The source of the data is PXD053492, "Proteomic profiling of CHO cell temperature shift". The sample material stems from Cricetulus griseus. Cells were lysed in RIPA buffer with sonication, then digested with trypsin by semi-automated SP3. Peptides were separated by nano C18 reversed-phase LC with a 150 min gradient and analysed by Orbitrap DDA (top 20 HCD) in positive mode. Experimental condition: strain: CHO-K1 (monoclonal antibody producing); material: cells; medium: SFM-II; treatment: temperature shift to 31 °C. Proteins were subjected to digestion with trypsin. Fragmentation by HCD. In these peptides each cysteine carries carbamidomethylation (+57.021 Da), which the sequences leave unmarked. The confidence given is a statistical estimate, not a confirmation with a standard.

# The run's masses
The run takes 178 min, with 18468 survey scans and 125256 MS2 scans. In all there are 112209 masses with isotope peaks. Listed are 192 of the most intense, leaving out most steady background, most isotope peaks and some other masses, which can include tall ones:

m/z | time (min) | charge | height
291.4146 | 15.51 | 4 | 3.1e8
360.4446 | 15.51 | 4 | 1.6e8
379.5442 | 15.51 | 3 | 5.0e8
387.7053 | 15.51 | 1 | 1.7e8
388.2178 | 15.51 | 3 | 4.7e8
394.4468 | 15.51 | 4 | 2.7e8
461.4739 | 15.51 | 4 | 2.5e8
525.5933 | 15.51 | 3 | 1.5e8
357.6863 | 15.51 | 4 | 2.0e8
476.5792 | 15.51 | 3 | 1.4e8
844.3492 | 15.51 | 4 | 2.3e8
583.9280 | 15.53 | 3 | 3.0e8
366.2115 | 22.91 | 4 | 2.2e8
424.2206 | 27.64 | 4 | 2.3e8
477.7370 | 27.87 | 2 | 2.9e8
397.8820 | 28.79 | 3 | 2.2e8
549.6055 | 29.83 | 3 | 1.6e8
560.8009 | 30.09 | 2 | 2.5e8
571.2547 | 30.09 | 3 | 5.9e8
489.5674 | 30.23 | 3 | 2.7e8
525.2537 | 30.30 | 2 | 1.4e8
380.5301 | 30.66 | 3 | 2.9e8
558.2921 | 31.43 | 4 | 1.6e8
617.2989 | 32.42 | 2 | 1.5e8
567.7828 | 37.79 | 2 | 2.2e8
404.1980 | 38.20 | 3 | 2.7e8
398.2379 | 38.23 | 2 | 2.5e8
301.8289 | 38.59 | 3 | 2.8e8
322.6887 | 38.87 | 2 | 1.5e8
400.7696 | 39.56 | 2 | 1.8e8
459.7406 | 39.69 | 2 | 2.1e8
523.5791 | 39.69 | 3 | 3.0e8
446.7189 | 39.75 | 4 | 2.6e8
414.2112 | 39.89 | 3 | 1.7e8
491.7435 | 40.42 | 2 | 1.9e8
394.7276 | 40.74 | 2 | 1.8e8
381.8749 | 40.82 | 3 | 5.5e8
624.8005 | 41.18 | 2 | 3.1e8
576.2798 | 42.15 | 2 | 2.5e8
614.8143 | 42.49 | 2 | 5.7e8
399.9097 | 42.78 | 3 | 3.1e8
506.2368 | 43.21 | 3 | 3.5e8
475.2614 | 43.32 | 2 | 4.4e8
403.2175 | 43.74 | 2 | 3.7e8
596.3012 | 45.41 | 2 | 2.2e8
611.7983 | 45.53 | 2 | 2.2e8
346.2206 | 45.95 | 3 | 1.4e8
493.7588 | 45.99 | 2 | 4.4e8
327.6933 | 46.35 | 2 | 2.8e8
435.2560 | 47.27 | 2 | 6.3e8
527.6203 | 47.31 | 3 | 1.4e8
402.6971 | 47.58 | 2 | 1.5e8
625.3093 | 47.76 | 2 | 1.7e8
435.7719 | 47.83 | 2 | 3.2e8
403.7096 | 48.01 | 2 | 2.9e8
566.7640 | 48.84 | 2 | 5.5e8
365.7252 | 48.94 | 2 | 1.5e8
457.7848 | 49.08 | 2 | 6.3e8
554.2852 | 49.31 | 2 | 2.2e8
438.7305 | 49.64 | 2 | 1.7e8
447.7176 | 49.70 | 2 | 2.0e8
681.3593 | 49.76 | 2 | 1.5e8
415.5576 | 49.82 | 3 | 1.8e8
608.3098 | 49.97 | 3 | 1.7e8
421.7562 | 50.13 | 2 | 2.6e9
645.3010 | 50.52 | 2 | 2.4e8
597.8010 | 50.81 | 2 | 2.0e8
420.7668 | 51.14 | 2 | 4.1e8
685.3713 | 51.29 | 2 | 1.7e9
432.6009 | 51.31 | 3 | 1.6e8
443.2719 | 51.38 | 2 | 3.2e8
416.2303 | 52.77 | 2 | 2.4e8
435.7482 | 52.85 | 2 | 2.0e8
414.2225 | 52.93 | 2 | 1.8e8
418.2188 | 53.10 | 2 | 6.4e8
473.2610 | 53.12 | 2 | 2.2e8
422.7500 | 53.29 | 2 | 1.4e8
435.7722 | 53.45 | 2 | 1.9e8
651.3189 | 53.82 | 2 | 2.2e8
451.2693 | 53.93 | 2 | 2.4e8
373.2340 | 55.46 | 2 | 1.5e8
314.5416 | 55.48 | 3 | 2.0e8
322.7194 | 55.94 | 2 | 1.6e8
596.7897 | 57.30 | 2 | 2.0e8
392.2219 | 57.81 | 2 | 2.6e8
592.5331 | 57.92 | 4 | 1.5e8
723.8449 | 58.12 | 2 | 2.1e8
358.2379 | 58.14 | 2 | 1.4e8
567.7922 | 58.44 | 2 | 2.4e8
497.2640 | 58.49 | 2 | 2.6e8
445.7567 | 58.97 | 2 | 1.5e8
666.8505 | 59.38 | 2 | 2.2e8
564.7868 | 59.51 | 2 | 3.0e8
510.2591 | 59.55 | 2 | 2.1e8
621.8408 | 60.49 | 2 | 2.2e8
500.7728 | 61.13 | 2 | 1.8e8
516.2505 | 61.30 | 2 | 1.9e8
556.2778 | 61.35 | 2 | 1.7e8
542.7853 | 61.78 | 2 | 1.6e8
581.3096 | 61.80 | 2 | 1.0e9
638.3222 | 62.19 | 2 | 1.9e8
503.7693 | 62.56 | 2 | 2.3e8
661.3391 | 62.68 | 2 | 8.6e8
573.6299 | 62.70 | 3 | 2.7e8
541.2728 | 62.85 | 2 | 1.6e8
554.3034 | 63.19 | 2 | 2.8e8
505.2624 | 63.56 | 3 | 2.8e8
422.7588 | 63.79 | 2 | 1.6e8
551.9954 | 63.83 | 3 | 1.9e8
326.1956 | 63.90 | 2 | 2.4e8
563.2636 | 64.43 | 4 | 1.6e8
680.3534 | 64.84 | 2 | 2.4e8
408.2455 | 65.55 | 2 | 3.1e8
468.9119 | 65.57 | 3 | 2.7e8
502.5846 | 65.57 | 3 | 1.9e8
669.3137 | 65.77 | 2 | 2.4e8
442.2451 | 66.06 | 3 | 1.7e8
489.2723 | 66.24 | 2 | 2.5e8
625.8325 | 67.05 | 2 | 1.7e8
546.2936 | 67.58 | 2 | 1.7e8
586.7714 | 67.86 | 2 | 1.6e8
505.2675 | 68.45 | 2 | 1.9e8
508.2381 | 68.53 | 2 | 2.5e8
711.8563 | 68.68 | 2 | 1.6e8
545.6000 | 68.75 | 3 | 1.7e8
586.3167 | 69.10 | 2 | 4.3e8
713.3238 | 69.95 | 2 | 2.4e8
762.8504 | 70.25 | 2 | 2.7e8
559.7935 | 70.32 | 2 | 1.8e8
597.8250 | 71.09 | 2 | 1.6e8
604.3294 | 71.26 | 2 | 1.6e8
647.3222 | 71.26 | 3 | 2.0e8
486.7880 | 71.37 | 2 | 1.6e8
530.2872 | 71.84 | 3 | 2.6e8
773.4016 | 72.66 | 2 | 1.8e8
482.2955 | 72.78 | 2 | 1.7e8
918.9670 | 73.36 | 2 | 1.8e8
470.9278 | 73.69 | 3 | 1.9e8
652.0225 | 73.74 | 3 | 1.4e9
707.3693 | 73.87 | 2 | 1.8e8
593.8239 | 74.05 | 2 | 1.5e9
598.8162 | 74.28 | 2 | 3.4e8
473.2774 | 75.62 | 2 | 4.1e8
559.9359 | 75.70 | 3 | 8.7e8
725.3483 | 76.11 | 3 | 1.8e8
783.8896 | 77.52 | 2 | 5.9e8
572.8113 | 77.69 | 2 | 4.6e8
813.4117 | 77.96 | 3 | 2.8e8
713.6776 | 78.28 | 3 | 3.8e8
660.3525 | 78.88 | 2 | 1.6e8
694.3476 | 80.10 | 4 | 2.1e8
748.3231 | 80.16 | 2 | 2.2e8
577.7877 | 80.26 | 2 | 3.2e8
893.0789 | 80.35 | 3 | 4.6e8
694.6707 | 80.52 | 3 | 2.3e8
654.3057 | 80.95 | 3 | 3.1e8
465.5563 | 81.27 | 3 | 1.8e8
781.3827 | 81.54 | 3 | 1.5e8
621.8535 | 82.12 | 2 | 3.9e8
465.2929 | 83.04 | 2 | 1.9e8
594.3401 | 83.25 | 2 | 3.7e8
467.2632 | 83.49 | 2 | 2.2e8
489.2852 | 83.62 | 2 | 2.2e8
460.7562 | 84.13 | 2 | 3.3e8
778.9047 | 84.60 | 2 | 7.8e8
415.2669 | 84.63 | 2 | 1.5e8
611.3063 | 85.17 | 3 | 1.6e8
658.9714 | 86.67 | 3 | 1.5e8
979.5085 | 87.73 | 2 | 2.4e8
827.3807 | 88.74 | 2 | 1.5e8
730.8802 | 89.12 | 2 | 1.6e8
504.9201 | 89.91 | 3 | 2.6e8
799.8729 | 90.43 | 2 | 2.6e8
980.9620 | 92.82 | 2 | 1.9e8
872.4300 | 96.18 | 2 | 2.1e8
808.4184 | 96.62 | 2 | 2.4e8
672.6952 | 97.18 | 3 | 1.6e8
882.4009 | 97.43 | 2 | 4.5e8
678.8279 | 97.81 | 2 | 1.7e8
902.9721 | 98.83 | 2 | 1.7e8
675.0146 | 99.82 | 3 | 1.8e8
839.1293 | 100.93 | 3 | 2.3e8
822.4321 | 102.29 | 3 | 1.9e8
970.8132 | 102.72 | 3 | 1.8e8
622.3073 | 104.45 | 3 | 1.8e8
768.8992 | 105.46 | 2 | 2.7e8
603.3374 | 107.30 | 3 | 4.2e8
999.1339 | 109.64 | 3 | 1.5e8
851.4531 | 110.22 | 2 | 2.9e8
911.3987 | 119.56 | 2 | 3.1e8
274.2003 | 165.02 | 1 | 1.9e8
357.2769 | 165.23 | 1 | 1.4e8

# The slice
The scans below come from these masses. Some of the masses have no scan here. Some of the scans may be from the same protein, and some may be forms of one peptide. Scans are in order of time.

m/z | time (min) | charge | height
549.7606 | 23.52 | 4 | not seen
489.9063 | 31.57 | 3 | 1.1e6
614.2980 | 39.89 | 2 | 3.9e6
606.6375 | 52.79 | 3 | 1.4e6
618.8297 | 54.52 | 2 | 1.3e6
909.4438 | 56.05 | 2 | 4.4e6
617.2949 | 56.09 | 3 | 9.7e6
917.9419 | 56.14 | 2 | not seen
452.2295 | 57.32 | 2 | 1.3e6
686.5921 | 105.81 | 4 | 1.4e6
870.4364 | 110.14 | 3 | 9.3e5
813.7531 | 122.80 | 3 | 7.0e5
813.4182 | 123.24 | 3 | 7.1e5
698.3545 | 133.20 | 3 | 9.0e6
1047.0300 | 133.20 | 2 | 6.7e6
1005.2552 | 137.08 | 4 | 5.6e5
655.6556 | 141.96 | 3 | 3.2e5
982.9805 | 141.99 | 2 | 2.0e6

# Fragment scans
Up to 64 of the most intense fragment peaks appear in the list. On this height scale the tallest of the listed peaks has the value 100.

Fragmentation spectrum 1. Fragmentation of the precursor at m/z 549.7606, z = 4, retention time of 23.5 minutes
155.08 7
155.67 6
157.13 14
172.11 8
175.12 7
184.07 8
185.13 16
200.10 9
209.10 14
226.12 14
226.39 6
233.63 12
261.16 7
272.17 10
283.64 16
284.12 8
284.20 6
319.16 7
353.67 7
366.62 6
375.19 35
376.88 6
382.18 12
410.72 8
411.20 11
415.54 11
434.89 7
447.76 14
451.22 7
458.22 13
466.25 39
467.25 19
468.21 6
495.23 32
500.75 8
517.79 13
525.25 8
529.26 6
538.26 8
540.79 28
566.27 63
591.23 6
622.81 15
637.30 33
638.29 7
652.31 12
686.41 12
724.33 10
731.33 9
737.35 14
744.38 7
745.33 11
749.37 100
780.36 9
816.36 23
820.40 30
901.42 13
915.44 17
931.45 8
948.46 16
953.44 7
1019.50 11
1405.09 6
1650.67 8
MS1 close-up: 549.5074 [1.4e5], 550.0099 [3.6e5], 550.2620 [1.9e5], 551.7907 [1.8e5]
Identified fragments:
175.12  y1
466.25  y4
233.63  y4²⁺
652.31  y6
749.37  y7
375.19  y7²⁺
820.40  y8
948.46  y9
1019.50  y10
622.81  y12²⁺
415.54  y12³⁺
780.36  y17²⁺
915.44  y21²⁺
209.10  b2
495.23  b6
566.27  b7
283.64  b7²⁺
637.30  b8
319.16  b8²⁺
724.33  b9
525.25  b14²⁺
353.67  b9-H2O²⁺
382.18  b10-H2O²⁺
155.08  GP internal
172.11  QA-CO internal
200.10  QA internal
226.12  PQ internal
284.12  PGE internal
Suggested sequence: AHSAGAAASGGGGPQAQAPGEPHGR, almost certain
Source protein: RNA methyltransferase (Mepce, A0A3L7HLY4)

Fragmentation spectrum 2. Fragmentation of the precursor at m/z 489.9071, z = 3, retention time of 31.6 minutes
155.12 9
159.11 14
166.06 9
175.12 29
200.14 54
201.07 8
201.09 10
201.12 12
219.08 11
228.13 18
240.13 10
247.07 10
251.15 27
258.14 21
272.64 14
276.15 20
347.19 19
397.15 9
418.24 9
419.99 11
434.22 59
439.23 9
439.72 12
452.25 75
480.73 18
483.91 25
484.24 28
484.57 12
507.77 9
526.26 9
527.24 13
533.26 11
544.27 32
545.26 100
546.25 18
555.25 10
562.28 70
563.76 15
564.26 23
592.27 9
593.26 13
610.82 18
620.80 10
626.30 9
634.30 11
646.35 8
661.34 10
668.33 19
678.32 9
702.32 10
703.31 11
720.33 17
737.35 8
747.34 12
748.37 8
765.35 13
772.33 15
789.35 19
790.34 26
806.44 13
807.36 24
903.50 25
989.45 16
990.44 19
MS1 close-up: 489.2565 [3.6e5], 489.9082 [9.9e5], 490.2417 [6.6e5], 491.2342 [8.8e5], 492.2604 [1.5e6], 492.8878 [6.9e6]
Identified fragments: no assignments
Suggested sequence: no peptide assigned

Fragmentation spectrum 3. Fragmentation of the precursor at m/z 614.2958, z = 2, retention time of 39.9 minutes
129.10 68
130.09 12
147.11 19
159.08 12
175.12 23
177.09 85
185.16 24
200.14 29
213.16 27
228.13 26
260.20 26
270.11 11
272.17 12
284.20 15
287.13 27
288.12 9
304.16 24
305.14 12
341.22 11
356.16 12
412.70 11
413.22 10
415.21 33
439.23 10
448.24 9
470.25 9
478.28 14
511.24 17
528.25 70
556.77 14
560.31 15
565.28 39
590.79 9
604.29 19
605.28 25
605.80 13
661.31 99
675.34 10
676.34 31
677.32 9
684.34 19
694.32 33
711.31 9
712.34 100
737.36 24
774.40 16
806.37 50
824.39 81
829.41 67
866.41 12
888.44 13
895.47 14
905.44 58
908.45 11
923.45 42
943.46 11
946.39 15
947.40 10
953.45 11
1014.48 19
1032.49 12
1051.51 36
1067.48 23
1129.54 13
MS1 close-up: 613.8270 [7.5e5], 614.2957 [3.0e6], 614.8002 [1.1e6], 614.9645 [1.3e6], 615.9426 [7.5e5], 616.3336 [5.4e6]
Identified fragments:
177.09  y2
305.14  y3
228.13  b2
341.22  b3
478.28  b4
737.36  b7
824.39  b8
412.70  b8²⁺
923.45  b9
1051.51  b10
159.08  y2-H2O
287.13  y3-H2O
288.12  y3-NH3
806.37  b8-H2O
905.44  b9-H2O
200.14  a2
Suggested sequence: NIIHGSDSVQSA, almost certain
Source protein: Nucleoside diphosphate kinase (LOC100765627, G3HBD3)

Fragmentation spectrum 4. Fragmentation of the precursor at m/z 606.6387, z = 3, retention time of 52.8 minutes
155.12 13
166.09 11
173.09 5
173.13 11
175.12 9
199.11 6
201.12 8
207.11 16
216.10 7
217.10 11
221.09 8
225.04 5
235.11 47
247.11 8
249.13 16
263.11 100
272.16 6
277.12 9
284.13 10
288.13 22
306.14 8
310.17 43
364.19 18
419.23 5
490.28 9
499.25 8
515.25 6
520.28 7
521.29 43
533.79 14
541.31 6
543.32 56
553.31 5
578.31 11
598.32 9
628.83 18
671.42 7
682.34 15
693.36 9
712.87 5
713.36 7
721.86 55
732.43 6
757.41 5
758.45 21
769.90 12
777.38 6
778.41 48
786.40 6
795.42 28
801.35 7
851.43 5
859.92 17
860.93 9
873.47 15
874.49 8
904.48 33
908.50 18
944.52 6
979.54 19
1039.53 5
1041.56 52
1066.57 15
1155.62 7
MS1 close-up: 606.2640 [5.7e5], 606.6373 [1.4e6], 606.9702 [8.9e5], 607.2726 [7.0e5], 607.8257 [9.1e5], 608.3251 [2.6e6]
Identified fragments:
175.12  y1
543.32  y5
272.16  y5²⁺
671.42  y6
758.45  y7
873.47  y8
944.52  y9
1041.56  y10
521.29  y10²⁺
1155.62  y11
578.31  y11²⁺
628.83  y12²⁺
693.36  y13²⁺
721.86  y14²⁺
778.41  y15²⁺
712.87  y14-H2O²⁺
713.36  y14-NH3²⁺
769.90  y15-NH3²⁺
284.13  PAD internal
499.25  PADSK internal
Suggested sequence: MMLGETNPADSKPGTIR, highly likely
Source protein: Nucleoside diphosphate kinase (LOC100765627, G3HBD3)

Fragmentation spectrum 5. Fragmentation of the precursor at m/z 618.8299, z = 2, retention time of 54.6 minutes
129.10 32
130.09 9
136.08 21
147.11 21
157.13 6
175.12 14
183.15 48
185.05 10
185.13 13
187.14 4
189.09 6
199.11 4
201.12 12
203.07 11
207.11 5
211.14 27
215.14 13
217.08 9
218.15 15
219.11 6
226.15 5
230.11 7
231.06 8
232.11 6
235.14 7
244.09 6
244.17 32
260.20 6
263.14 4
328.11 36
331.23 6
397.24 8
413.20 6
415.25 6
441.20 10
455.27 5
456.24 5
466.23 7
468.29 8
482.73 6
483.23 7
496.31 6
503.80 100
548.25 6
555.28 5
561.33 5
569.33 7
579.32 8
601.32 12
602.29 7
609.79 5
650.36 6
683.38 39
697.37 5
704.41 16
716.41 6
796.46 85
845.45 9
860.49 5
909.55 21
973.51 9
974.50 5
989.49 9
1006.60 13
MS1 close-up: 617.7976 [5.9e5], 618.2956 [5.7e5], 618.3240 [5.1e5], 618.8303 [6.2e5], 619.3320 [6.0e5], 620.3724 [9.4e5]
Identified fragments:
147.11  y1
218.15  y2
331.23  y3
468.29  y4
569.33  y5
683.38  y6
796.46  y7
909.55  y8
455.27  y8²⁺
1006.60  y9
503.80  y9²⁺
231.06  b2
328.11  b3
441.20  b4
129.10  y1-H2O
130.09  y1-NH3
201.12  y2-NH3
203.07  a2
413.20  a4
157.13  LA-CO internal
183.15  PI-CO internal
185.13  LA internal
211.14  PI internal
Suggested sequence: DDPIINTHLAK, almost certain
Source protein: 26S proteasome non-ATPase regulatory subunit 11 (Psmd11, A0A8C2M5J1)

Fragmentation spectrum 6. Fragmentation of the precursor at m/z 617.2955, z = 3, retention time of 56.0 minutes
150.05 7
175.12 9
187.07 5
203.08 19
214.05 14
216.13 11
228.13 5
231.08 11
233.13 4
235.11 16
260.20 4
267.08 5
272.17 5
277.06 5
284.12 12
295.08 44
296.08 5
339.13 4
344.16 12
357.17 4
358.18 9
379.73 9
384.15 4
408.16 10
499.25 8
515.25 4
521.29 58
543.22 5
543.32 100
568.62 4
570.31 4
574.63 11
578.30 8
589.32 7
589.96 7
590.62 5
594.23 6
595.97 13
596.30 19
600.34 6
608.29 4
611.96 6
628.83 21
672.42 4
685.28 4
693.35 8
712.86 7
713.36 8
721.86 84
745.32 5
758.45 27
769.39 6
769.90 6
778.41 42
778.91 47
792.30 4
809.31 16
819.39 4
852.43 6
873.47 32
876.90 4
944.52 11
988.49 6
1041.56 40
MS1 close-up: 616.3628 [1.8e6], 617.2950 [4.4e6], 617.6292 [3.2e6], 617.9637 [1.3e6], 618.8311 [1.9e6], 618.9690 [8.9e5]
Compared with scan 4, this peptide measures about 31.97 Da heavier. Recurring here: that scan's y9, y10, y10²⁺, y11²⁺, y12²⁺, y13²⁺, y14²⁺ and y15²⁺.
Identified fragments:
175.12  y1
543.32  y5
272.17  y5²⁺
758.45  y7
379.73  y7²⁺
873.47  y8
944.52  y9
1041.56  y10
521.29  y10²⁺
578.30  y11²⁺
628.83  y12²⁺
693.35  y13²⁺
721.86  y14²⁺
778.41  y15²⁺
295.08  b2
408.16  b3
594.23  b5
809.31  b7
712.86  y14-H2O²⁺
713.36  y14-NH3²⁺
769.39  y15-H2O²⁺
769.90  y15-NH3²⁺
231.08  b2-CH4SO
277.06  b2-H2O
344.16  b3-CH4SO
745.32  b7-CH4SO
267.08  a2
595.97  parent-CH4SO³⁺
187.07  GE internal
216.13  SK internal
284.12  PAD internal
499.25  PADSK internal
596.30  PADSKP internal
778.91  y15²⁺+i
Suggested sequence: M[+15.9949]M[+15.9949]LGETNPADSKPGTIR, almost certain
Source protein: Nucleoside diphosphate kinase (LOC100765627, G3HBD3)

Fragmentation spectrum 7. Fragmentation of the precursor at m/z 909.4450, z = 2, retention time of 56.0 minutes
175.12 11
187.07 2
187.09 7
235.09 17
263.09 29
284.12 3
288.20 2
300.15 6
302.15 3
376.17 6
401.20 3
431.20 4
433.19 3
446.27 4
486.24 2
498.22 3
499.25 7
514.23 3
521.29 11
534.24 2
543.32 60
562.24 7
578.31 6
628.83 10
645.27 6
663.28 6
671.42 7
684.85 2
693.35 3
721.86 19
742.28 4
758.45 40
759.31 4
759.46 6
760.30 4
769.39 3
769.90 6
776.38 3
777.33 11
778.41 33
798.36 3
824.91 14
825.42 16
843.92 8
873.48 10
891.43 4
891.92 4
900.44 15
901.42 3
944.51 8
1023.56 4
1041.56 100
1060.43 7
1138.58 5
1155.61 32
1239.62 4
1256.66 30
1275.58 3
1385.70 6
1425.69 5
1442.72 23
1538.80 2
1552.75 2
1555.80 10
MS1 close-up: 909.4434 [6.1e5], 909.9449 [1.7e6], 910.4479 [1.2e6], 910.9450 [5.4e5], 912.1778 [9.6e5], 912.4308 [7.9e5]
The same neutral mass as scan 4, in a different charge state, but 3 min later. Recurring here: that scan's y10, y10²⁺, y11, y11²⁺, y12²⁺, y13²⁺, y14²⁺ and y15²⁺.
Identified fragments:
175.12  y1
288.20  y2
446.27  y4
543.32  y5
671.42  y6
758.45  y7
873.48  y8
944.51  y9
1041.56  y10
521.29  y10²⁺
1155.61  y11
578.31  y11²⁺
1256.66  y12
628.83  y12²⁺
1385.70  y13
693.35  y13²⁺
1442.72  y14
721.86  y14²⁺
1555.80  y15
778.41  y15²⁺
843.92  y16²⁺
263.09  b2
376.17  b3
433.19  b4
562.24  b5
663.28  b6
777.33  b7
1275.58  b12
1023.56  y10-H2O
1138.58  y11-NH3
1239.62  y12-NH3
1425.69  y14-NH3
769.39  y15-H2O²⁺
645.27  b6-H2O
759.31  b7-H2O
760.30  b7-NH3
235.09  a2
534.24  a5
900.44  parent-H2O²⁺
187.07  GE internal
284.12  PAD internal
300.15  LGE internal
302.15  MLG internal
401.20  LGET internal
431.20  MLGE internal
499.25  PADSK internal
769.90  y15-H2O²⁺+i
Suggested sequence: MMLGETNPADSKPGTIR, almost certain
Source protein: Nucleoside diphosphate kinase (LOC100765627, G3HBD3)

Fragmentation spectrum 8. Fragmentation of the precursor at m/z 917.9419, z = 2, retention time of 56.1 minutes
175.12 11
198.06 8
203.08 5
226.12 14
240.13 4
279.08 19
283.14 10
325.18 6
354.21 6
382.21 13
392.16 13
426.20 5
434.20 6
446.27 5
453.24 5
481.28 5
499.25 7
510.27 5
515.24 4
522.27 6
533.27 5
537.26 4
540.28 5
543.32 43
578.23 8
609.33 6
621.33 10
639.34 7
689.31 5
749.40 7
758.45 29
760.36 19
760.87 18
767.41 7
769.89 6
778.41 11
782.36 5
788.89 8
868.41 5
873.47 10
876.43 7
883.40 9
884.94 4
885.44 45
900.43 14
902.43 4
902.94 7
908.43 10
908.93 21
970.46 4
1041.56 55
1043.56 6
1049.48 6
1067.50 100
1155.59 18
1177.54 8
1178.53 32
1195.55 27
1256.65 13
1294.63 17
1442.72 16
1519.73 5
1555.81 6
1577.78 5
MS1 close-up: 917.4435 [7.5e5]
Identified fragments:
175.12  y1
446.27  y4
543.32  y5
758.45  y7
873.47  y8
1041.56  y10
1155.59  y11
1256.65  y12
1442.72  y14
1555.81  y15
778.41  y15²⁺
279.08  b2
392.16  b3
578.23  b5
769.89  y15-NH3²⁺
885.44  parent-CH4SO²⁺
908.43  parent-H2O²⁺
908.93  parent-NH3²⁺
283.14  NPA internal
499.25  PADSK internal
Suggested sequence: MM[+15.9949]LGETNPADSKPGTIR at M+1, about even; or M[+15.9949]MLGETNPADSKPGTIR at M+1, about even
These differ only in where the modification sits.
Source protein: Nucleoside diphosphate kinase (LOC100765627, G3HBD3)

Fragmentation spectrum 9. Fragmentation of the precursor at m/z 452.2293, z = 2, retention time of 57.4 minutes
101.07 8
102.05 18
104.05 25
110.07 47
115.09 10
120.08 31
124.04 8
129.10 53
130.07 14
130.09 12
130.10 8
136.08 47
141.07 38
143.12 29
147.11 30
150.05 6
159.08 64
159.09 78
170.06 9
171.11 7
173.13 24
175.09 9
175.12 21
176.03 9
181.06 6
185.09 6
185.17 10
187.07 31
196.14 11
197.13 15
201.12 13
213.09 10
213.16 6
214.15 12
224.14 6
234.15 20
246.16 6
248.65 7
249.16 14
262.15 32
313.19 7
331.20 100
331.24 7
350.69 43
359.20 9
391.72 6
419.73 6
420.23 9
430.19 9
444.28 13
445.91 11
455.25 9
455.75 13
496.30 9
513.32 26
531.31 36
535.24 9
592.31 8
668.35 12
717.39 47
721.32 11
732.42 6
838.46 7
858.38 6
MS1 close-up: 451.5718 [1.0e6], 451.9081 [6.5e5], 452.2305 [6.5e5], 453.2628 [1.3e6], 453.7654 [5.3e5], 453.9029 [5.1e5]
Identified fragments:
147.11  y1
234.15  y2
331.20  y3
444.28  y4
531.31  y5
717.39  y6
359.20  y6²⁺
187.07  b2
129.10  y1-H2O
130.09  y1-NH3
313.19  y3-H2O
350.69  y6-NH3²⁺
159.08  a2
102.05  imm(E)
159.09  imm(W)
Suggested sequence: GEWSLPSK, almost certain
Source protein: Palmitoyl-protein thioesterase ABHD10, mitochondrial (Abhd10, A0A8C2QLE0)

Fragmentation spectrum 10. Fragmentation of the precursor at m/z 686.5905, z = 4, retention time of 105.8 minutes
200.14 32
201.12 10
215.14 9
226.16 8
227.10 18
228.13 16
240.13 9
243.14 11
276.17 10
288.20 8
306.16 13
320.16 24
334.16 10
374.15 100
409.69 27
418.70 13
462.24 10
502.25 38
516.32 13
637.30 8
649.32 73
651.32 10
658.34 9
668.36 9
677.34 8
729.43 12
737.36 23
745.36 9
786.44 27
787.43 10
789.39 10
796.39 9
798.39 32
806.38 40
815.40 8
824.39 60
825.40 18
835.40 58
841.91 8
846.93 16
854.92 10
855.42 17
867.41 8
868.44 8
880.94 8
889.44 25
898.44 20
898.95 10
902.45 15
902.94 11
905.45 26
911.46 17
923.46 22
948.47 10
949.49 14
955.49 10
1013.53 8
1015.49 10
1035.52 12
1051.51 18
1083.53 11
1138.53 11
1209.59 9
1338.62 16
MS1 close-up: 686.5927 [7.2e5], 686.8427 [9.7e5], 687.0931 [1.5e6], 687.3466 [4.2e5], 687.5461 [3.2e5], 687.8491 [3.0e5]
Compared with scan 3, the neutral mass is about 1515.76 Da heavier. The peaks in common include that scan's b2, b7, b8, b9 and b10.
Identified fragments:
374.15  y3
502.25  y4
649.32  y5
835.40  y6
948.47  y7
1035.52  y8
846.93  y14²⁺
228.13  b2
737.36  b7
824.39  b8
923.46  b9
1051.51  b10
1209.59  b12
1338.62  b13
798.39  b15²⁺
854.92  b16²⁺
898.44  b17²⁺
409.69  y6-NH3²⁺
806.38  b8-H2O
905.45  b9-H2O
789.39  b15-H2O²⁺
889.44  b17-H2O²⁺
200.14  a2
201.12  IS internal
215.14  EI-CO internal
226.16  KP internal
227.10  PE internal
243.14  EI internal
276.17  FK internal
306.16  WF-CO internal
334.16  WF internal
855.42  b16²⁺+i
Suggested sequence: NIIHGSDSVQSAEKEISLWFKPEE, almost certain
Source protein: Nucleoside diphosphate kinase (LOC100765627, G3HBD3)

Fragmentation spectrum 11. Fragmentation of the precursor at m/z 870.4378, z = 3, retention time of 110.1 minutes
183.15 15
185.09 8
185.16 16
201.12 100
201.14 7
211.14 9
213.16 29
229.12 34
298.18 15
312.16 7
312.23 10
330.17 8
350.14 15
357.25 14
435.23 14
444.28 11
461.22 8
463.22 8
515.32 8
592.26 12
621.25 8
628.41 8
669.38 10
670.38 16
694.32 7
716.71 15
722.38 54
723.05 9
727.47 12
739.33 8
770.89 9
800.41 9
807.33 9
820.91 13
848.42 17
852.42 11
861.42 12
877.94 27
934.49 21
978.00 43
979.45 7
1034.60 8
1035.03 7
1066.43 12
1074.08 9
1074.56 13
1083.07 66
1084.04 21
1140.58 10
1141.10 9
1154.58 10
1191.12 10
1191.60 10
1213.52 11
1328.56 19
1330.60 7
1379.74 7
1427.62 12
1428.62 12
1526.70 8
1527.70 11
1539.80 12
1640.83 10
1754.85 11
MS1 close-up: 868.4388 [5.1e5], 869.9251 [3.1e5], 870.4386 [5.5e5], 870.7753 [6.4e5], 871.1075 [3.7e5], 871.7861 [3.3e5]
Identified fragments:
357.25  y3
444.28  y4
515.32  y5
628.41  y6
727.47  y7
1379.74  y13
1539.80  y14
1640.83  y15
820.91  y15²⁺
1754.85  y16
877.94  y16²⁺
934.49  y17²⁺
978.00  y18²⁺
1083.07  y20²⁺
1140.58  y21²⁺
1191.12  y22²⁺
229.12  b2
330.17  b3
1074.08  y20-H2O²⁺
1074.56  y20-NH3²⁺
312.16  b3-H2O
1213.52  b11-NH3
1428.62  b13-H2O
201.12  a2
183.15  PL-CO internal
185.09  SP internal
185.16  VL-CO internal
211.14  PL internal
213.16  VL internal
298.18  PLS internal
312.23  VVL internal
Suggested sequence: DITDPLSLNTCTDEAHVVLASPLK, almost certain
Source protein: RNA methyltransferase (Mepce, A0A3L7HLY4)

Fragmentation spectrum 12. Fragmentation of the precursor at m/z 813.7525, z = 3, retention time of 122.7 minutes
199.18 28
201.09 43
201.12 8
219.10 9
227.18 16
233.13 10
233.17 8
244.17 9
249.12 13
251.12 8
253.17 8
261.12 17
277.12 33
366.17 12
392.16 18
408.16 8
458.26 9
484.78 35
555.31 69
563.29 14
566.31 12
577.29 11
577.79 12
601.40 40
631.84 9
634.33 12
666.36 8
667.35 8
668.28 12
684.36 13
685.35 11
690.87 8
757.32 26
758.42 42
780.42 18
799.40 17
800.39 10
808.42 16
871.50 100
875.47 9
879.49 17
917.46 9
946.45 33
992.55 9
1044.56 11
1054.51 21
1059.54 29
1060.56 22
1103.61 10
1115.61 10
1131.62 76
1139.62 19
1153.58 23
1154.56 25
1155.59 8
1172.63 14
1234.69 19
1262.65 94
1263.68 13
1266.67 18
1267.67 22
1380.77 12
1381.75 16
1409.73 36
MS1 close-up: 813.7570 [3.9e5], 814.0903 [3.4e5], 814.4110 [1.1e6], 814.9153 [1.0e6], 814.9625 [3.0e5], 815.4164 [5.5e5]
Identified fragments:
458.26  y4
555.31  y5
684.36  y6
799.40  y7
946.45  y8
1059.54  y9
1172.63  y10
1054.51  b10
1153.58  b11
577.29  b11²⁺
1266.67  b12
666.36  y6-H2O
1155.59  y10-NH3
1267.67  y11-H2O
577.79  b11²⁺+i
Suggested sequence: FHGILDQGEGVLIIFDEPPVDK at M+1, more likely than not
Source protein: 26S proteasome non-ATPase regulatory subunit 11 (Psmd11, A0A8C2M5J1), if the peptide is right

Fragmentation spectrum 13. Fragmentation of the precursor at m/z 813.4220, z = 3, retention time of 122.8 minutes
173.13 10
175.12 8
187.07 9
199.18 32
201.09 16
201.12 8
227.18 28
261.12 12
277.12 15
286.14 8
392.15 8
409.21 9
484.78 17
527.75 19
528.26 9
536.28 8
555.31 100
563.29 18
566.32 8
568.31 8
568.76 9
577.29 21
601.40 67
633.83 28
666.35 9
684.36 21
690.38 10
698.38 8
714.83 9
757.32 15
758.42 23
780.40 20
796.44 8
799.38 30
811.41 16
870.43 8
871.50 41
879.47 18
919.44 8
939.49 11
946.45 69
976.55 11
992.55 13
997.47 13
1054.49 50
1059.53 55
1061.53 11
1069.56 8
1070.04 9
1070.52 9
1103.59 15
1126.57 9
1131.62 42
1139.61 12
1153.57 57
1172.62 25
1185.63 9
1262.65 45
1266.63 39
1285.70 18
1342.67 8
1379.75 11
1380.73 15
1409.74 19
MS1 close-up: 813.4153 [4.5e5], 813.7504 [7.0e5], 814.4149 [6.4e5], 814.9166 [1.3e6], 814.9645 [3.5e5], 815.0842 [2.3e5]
Identified fragments:
555.31  y5
684.36  y6
799.38  y7
946.45  y8
1059.53  y9
1172.62  y10
1285.70  y11
811.41  b7
997.47  b9
1054.49  b10
527.75  b10²⁺
1153.57  b11
577.29  b11²⁺
1266.63  b12
633.83  b12²⁺
1379.75  b13
690.38  b13²⁺
666.35  y6-H2O
568.76  b11-NH3²⁺
187.07  GE internal
199.18  IL-CO internal
227.18  IL internal
286.14  EGV internal
409.21  PPVD internal
Suggested sequence: FHGILDQGEGVLIIFDEPPVDK, highly likely
Source protein: 26S proteasome non-ATPase regulatory subunit 11 (Psmd11, A0A8C2M5J1)

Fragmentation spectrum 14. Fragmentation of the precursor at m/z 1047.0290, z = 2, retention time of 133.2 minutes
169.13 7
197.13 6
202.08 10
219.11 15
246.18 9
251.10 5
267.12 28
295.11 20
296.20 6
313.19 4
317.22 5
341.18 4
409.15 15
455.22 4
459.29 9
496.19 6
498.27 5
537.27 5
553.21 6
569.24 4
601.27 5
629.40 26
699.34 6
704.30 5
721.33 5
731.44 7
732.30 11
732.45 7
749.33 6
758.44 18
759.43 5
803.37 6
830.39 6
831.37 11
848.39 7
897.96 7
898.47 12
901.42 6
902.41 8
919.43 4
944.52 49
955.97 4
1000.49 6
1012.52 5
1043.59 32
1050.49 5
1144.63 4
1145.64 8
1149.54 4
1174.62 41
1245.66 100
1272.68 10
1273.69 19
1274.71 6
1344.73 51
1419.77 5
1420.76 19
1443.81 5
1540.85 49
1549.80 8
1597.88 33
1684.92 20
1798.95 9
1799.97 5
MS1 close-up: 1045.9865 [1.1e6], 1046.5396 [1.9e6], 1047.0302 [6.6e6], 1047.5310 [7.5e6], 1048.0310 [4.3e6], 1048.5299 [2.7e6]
Identified fragments:
246.18  y2
459.29  y4
629.40  y6
758.44  y7
944.52  y8
1043.59  y9
1174.62  y10
1245.66  y11
1344.73  y12
1443.81  y13
1540.85  y14
1597.88  y15
1684.92  y16
1798.95  y17
295.11  b2
409.15  b3
496.19  b4
553.21  b5
749.33  b7
848.39  b8
919.43  b9
1149.54  b11
732.30  b7-NH3
830.39  b8-H2O
831.37  b8-NH3
901.42  b9-H2O
902.41  b9-NH3
267.12  a2
721.33  a7
169.13  PV-CO internal
197.13  PV internal
202.08  NS internal
296.20  PVV internal
313.19  NVV internal
341.18  SGPV internal
498.27  PVVAM internal
Suggested sequence: YMNSGPVVAMVWEGLNVVK, almost certain
Source protein: Nucleoside diphosphate kinase (LOC100765627, G3HBD3)

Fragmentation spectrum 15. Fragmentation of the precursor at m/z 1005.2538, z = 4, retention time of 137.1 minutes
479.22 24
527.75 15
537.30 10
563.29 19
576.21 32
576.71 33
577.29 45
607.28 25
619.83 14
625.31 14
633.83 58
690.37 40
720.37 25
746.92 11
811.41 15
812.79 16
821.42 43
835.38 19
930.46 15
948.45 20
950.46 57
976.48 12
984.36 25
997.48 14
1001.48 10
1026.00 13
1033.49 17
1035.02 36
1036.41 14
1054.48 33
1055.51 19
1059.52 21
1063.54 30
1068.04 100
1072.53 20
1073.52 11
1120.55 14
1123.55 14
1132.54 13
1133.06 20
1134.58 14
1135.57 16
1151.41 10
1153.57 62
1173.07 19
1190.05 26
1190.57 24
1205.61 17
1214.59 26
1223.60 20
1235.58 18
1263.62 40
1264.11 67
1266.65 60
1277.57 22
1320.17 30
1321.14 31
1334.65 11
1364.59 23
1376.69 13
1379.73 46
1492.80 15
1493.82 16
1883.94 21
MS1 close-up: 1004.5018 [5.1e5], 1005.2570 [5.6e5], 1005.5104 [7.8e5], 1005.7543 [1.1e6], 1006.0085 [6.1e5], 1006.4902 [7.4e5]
Compared with scan 13, the neutral mass is about 1579.74 Da heavier. Shared peaks include that scan's b10, b10²⁺, b11, b11²⁺, b12, b12²⁺, b13 and b13²⁺.
Identified fragments:
479.22  y4
607.28  y5
720.37  y6
821.42  y7
950.46  y8
1063.54  y9
1134.58  y10
1205.61  y11
1334.65  y12
1068.04  y19²⁺
1132.54  y20²⁺
1190.05  y21²⁺
1263.62  y22²⁺
1320.17  y23²⁺
1376.69  y24²⁺
811.41  b7
997.48  b9
1054.48  b10
527.75  b10²⁺
1153.57  b11
577.29  b11²⁺
1266.65  b12
633.83  b12²⁺
1379.73  b13
690.37  b13²⁺
1492.80  b14
746.92  b14²⁺
1883.94  b17
1059.52  y19-NH3²⁺
1123.55  y20-H2O²⁺
1135.57  b11-H2O
625.31  b12-NH3²⁺
537.30  PPVDK internal
1264.11  y22²⁺+i
Suggested sequence: FHGILDQGEGVLIIFDEPPVDKTYEAALETIQNMSK, almost certain
Source protein: 26S proteasome non-ATPase regulatory subunit 11 (Psmd11, A0A8C2M5J1)

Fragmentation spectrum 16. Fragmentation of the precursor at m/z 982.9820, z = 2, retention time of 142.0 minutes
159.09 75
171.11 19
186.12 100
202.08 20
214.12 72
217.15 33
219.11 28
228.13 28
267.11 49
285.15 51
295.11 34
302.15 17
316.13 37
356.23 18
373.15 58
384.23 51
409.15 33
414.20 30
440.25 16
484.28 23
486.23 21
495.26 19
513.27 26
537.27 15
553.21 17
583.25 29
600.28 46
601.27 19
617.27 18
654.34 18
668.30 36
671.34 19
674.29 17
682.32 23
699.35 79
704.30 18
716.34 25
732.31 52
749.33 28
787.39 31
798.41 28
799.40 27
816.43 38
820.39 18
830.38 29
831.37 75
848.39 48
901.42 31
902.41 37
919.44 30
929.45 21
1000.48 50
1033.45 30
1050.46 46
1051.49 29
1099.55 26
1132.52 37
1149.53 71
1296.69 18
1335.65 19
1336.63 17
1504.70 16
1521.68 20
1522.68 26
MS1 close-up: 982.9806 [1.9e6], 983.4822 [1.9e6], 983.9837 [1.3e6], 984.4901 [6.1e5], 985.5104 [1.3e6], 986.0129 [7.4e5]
Against scan 14, the neutral mass is about 128.09 Da lighter. The peaks in common include that scan's b2, b3, b5, b7, b8, b9 and b11. Shifted by that mass: scan 14's y8 to 816.43 (y7 here).
Identified fragments:
217.15  y2
816.43  y7
295.11  b2
409.15  b3
553.21  b5
749.33  b7
848.39  b8
919.44  b9
1050.46  b10
1149.53  b11
1335.65  b12
1521.68  b14
484.28  y5-NH3
798.41  y7-H2O
799.40  y7-NH3
1099.55  y10-H2O
732.31  b7-NH3
830.38  b8-H2O
831.37  b8-NH3
901.42  b9-H2O
902.41  b9-NH3
1033.45  b10-NH3
1132.52  b11-NH3
267.11  a2
171.11  VA internal
186.12  NV-CO internal
202.08  NS internal
214.12  NV internal
228.13  LN internal
285.15  GLN internal
302.15  VAM internal
316.13  WE internal
373.15  WEG internal
384.23  GLNV internal
414.20  EGLN internal
486.23  WEGL internal
159.09  imm(W)
1522.68  b14+i
Suggested sequence: YMNSGPVVAMVWEGLNVV, almost certain
Source protein: Nucleoside diphosphate kinase (LOC100765627, G3HBD3)

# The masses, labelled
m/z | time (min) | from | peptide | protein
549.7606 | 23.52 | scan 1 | AHSAGAAASGGGGPQAQAPGEPHGR | Mepce
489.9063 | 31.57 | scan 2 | unknown | -
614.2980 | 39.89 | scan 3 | NIIHGSDSVQSA | Nucleoside diphosphate kinase (G3HBD3)
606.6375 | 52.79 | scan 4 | MMLGETNPADSKPGTIR | Nucleoside diphosphate kinase (G3HBD3)
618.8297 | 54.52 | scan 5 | DDPIINTHLAK | Psmd11
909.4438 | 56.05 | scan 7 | MMLGETNPADSKPGTIR | Nucleoside diphosphate kinase (G3HBD3)
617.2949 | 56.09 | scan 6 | M[+15.9949]M[+15.9949]LGETNPADSKPGTIR | Nucleoside diphosphate kinase (G3HBD3)
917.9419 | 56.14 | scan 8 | MM[+15.9949]LGETNPADSKPGTIR at M+1 (site uncertain) | Nucleoside diphosphate kinase (G3HBD3)
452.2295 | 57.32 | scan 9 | GEWSLPSK | Abhd10
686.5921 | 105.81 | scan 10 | NIIHGSDSVQSAEKEISLWFKPEE | Nucleoside diphosphate kinase (G3HBD3)
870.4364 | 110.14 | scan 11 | DITDPLSLNTCTDEAHVVLASPLK | Mepce
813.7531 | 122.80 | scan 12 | FHGILDQGEGVLIIFDEPPVDK at M+1 (uncertain) | Psmd11, if the peptide is right
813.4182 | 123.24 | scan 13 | FHGILDQGEGVLIIFDEPPVDK | Psmd11
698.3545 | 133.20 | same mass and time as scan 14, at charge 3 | YMNSGPVVAMVWEGLNVVK | Nucleoside diphosphate kinase (G3HBD3)
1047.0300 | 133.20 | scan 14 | YMNSGPVVAMVWEGLNVVK | Nucleoside diphosphate kinase (G3HBD3)
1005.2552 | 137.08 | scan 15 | FHGILDQGEGVLIIFDEPPVDKTYEAALETIQNMSK | Psmd11
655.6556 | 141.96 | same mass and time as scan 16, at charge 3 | YMNSGPVVAMVWEGLNVV | Nucleoside diphosphate kinase (G3HBD3)
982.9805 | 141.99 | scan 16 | YMNSGPVVAMVWEGLNVV | Nucleoside diphosphate kinase (G3HBD3)

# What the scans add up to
- Scans 1 and 11: 2 peptides of RNA methyltransferase (Mepce, A0A3L7HLY4). These scans cover residues 55-79 and 209-232 of its 666 residues.
- Scans 3, 4, 6, 7, 8, 10, 14 and 16: 5 peptides of Nucleoside diphosphate kinase (LOC100765627, G3HBD3). These scans cover residues 67-85, 89-105 and 115-138 of its 152 residues.
- Scans 5, 13 and 15: 3 peptides of 26S proteasome non-ATPase regulatory subunit 11 (Psmd11, A0A8C2M5J1). These scans cover residues 315-325 and 374-409 of its 422 residues. Scan 12 may belong here too.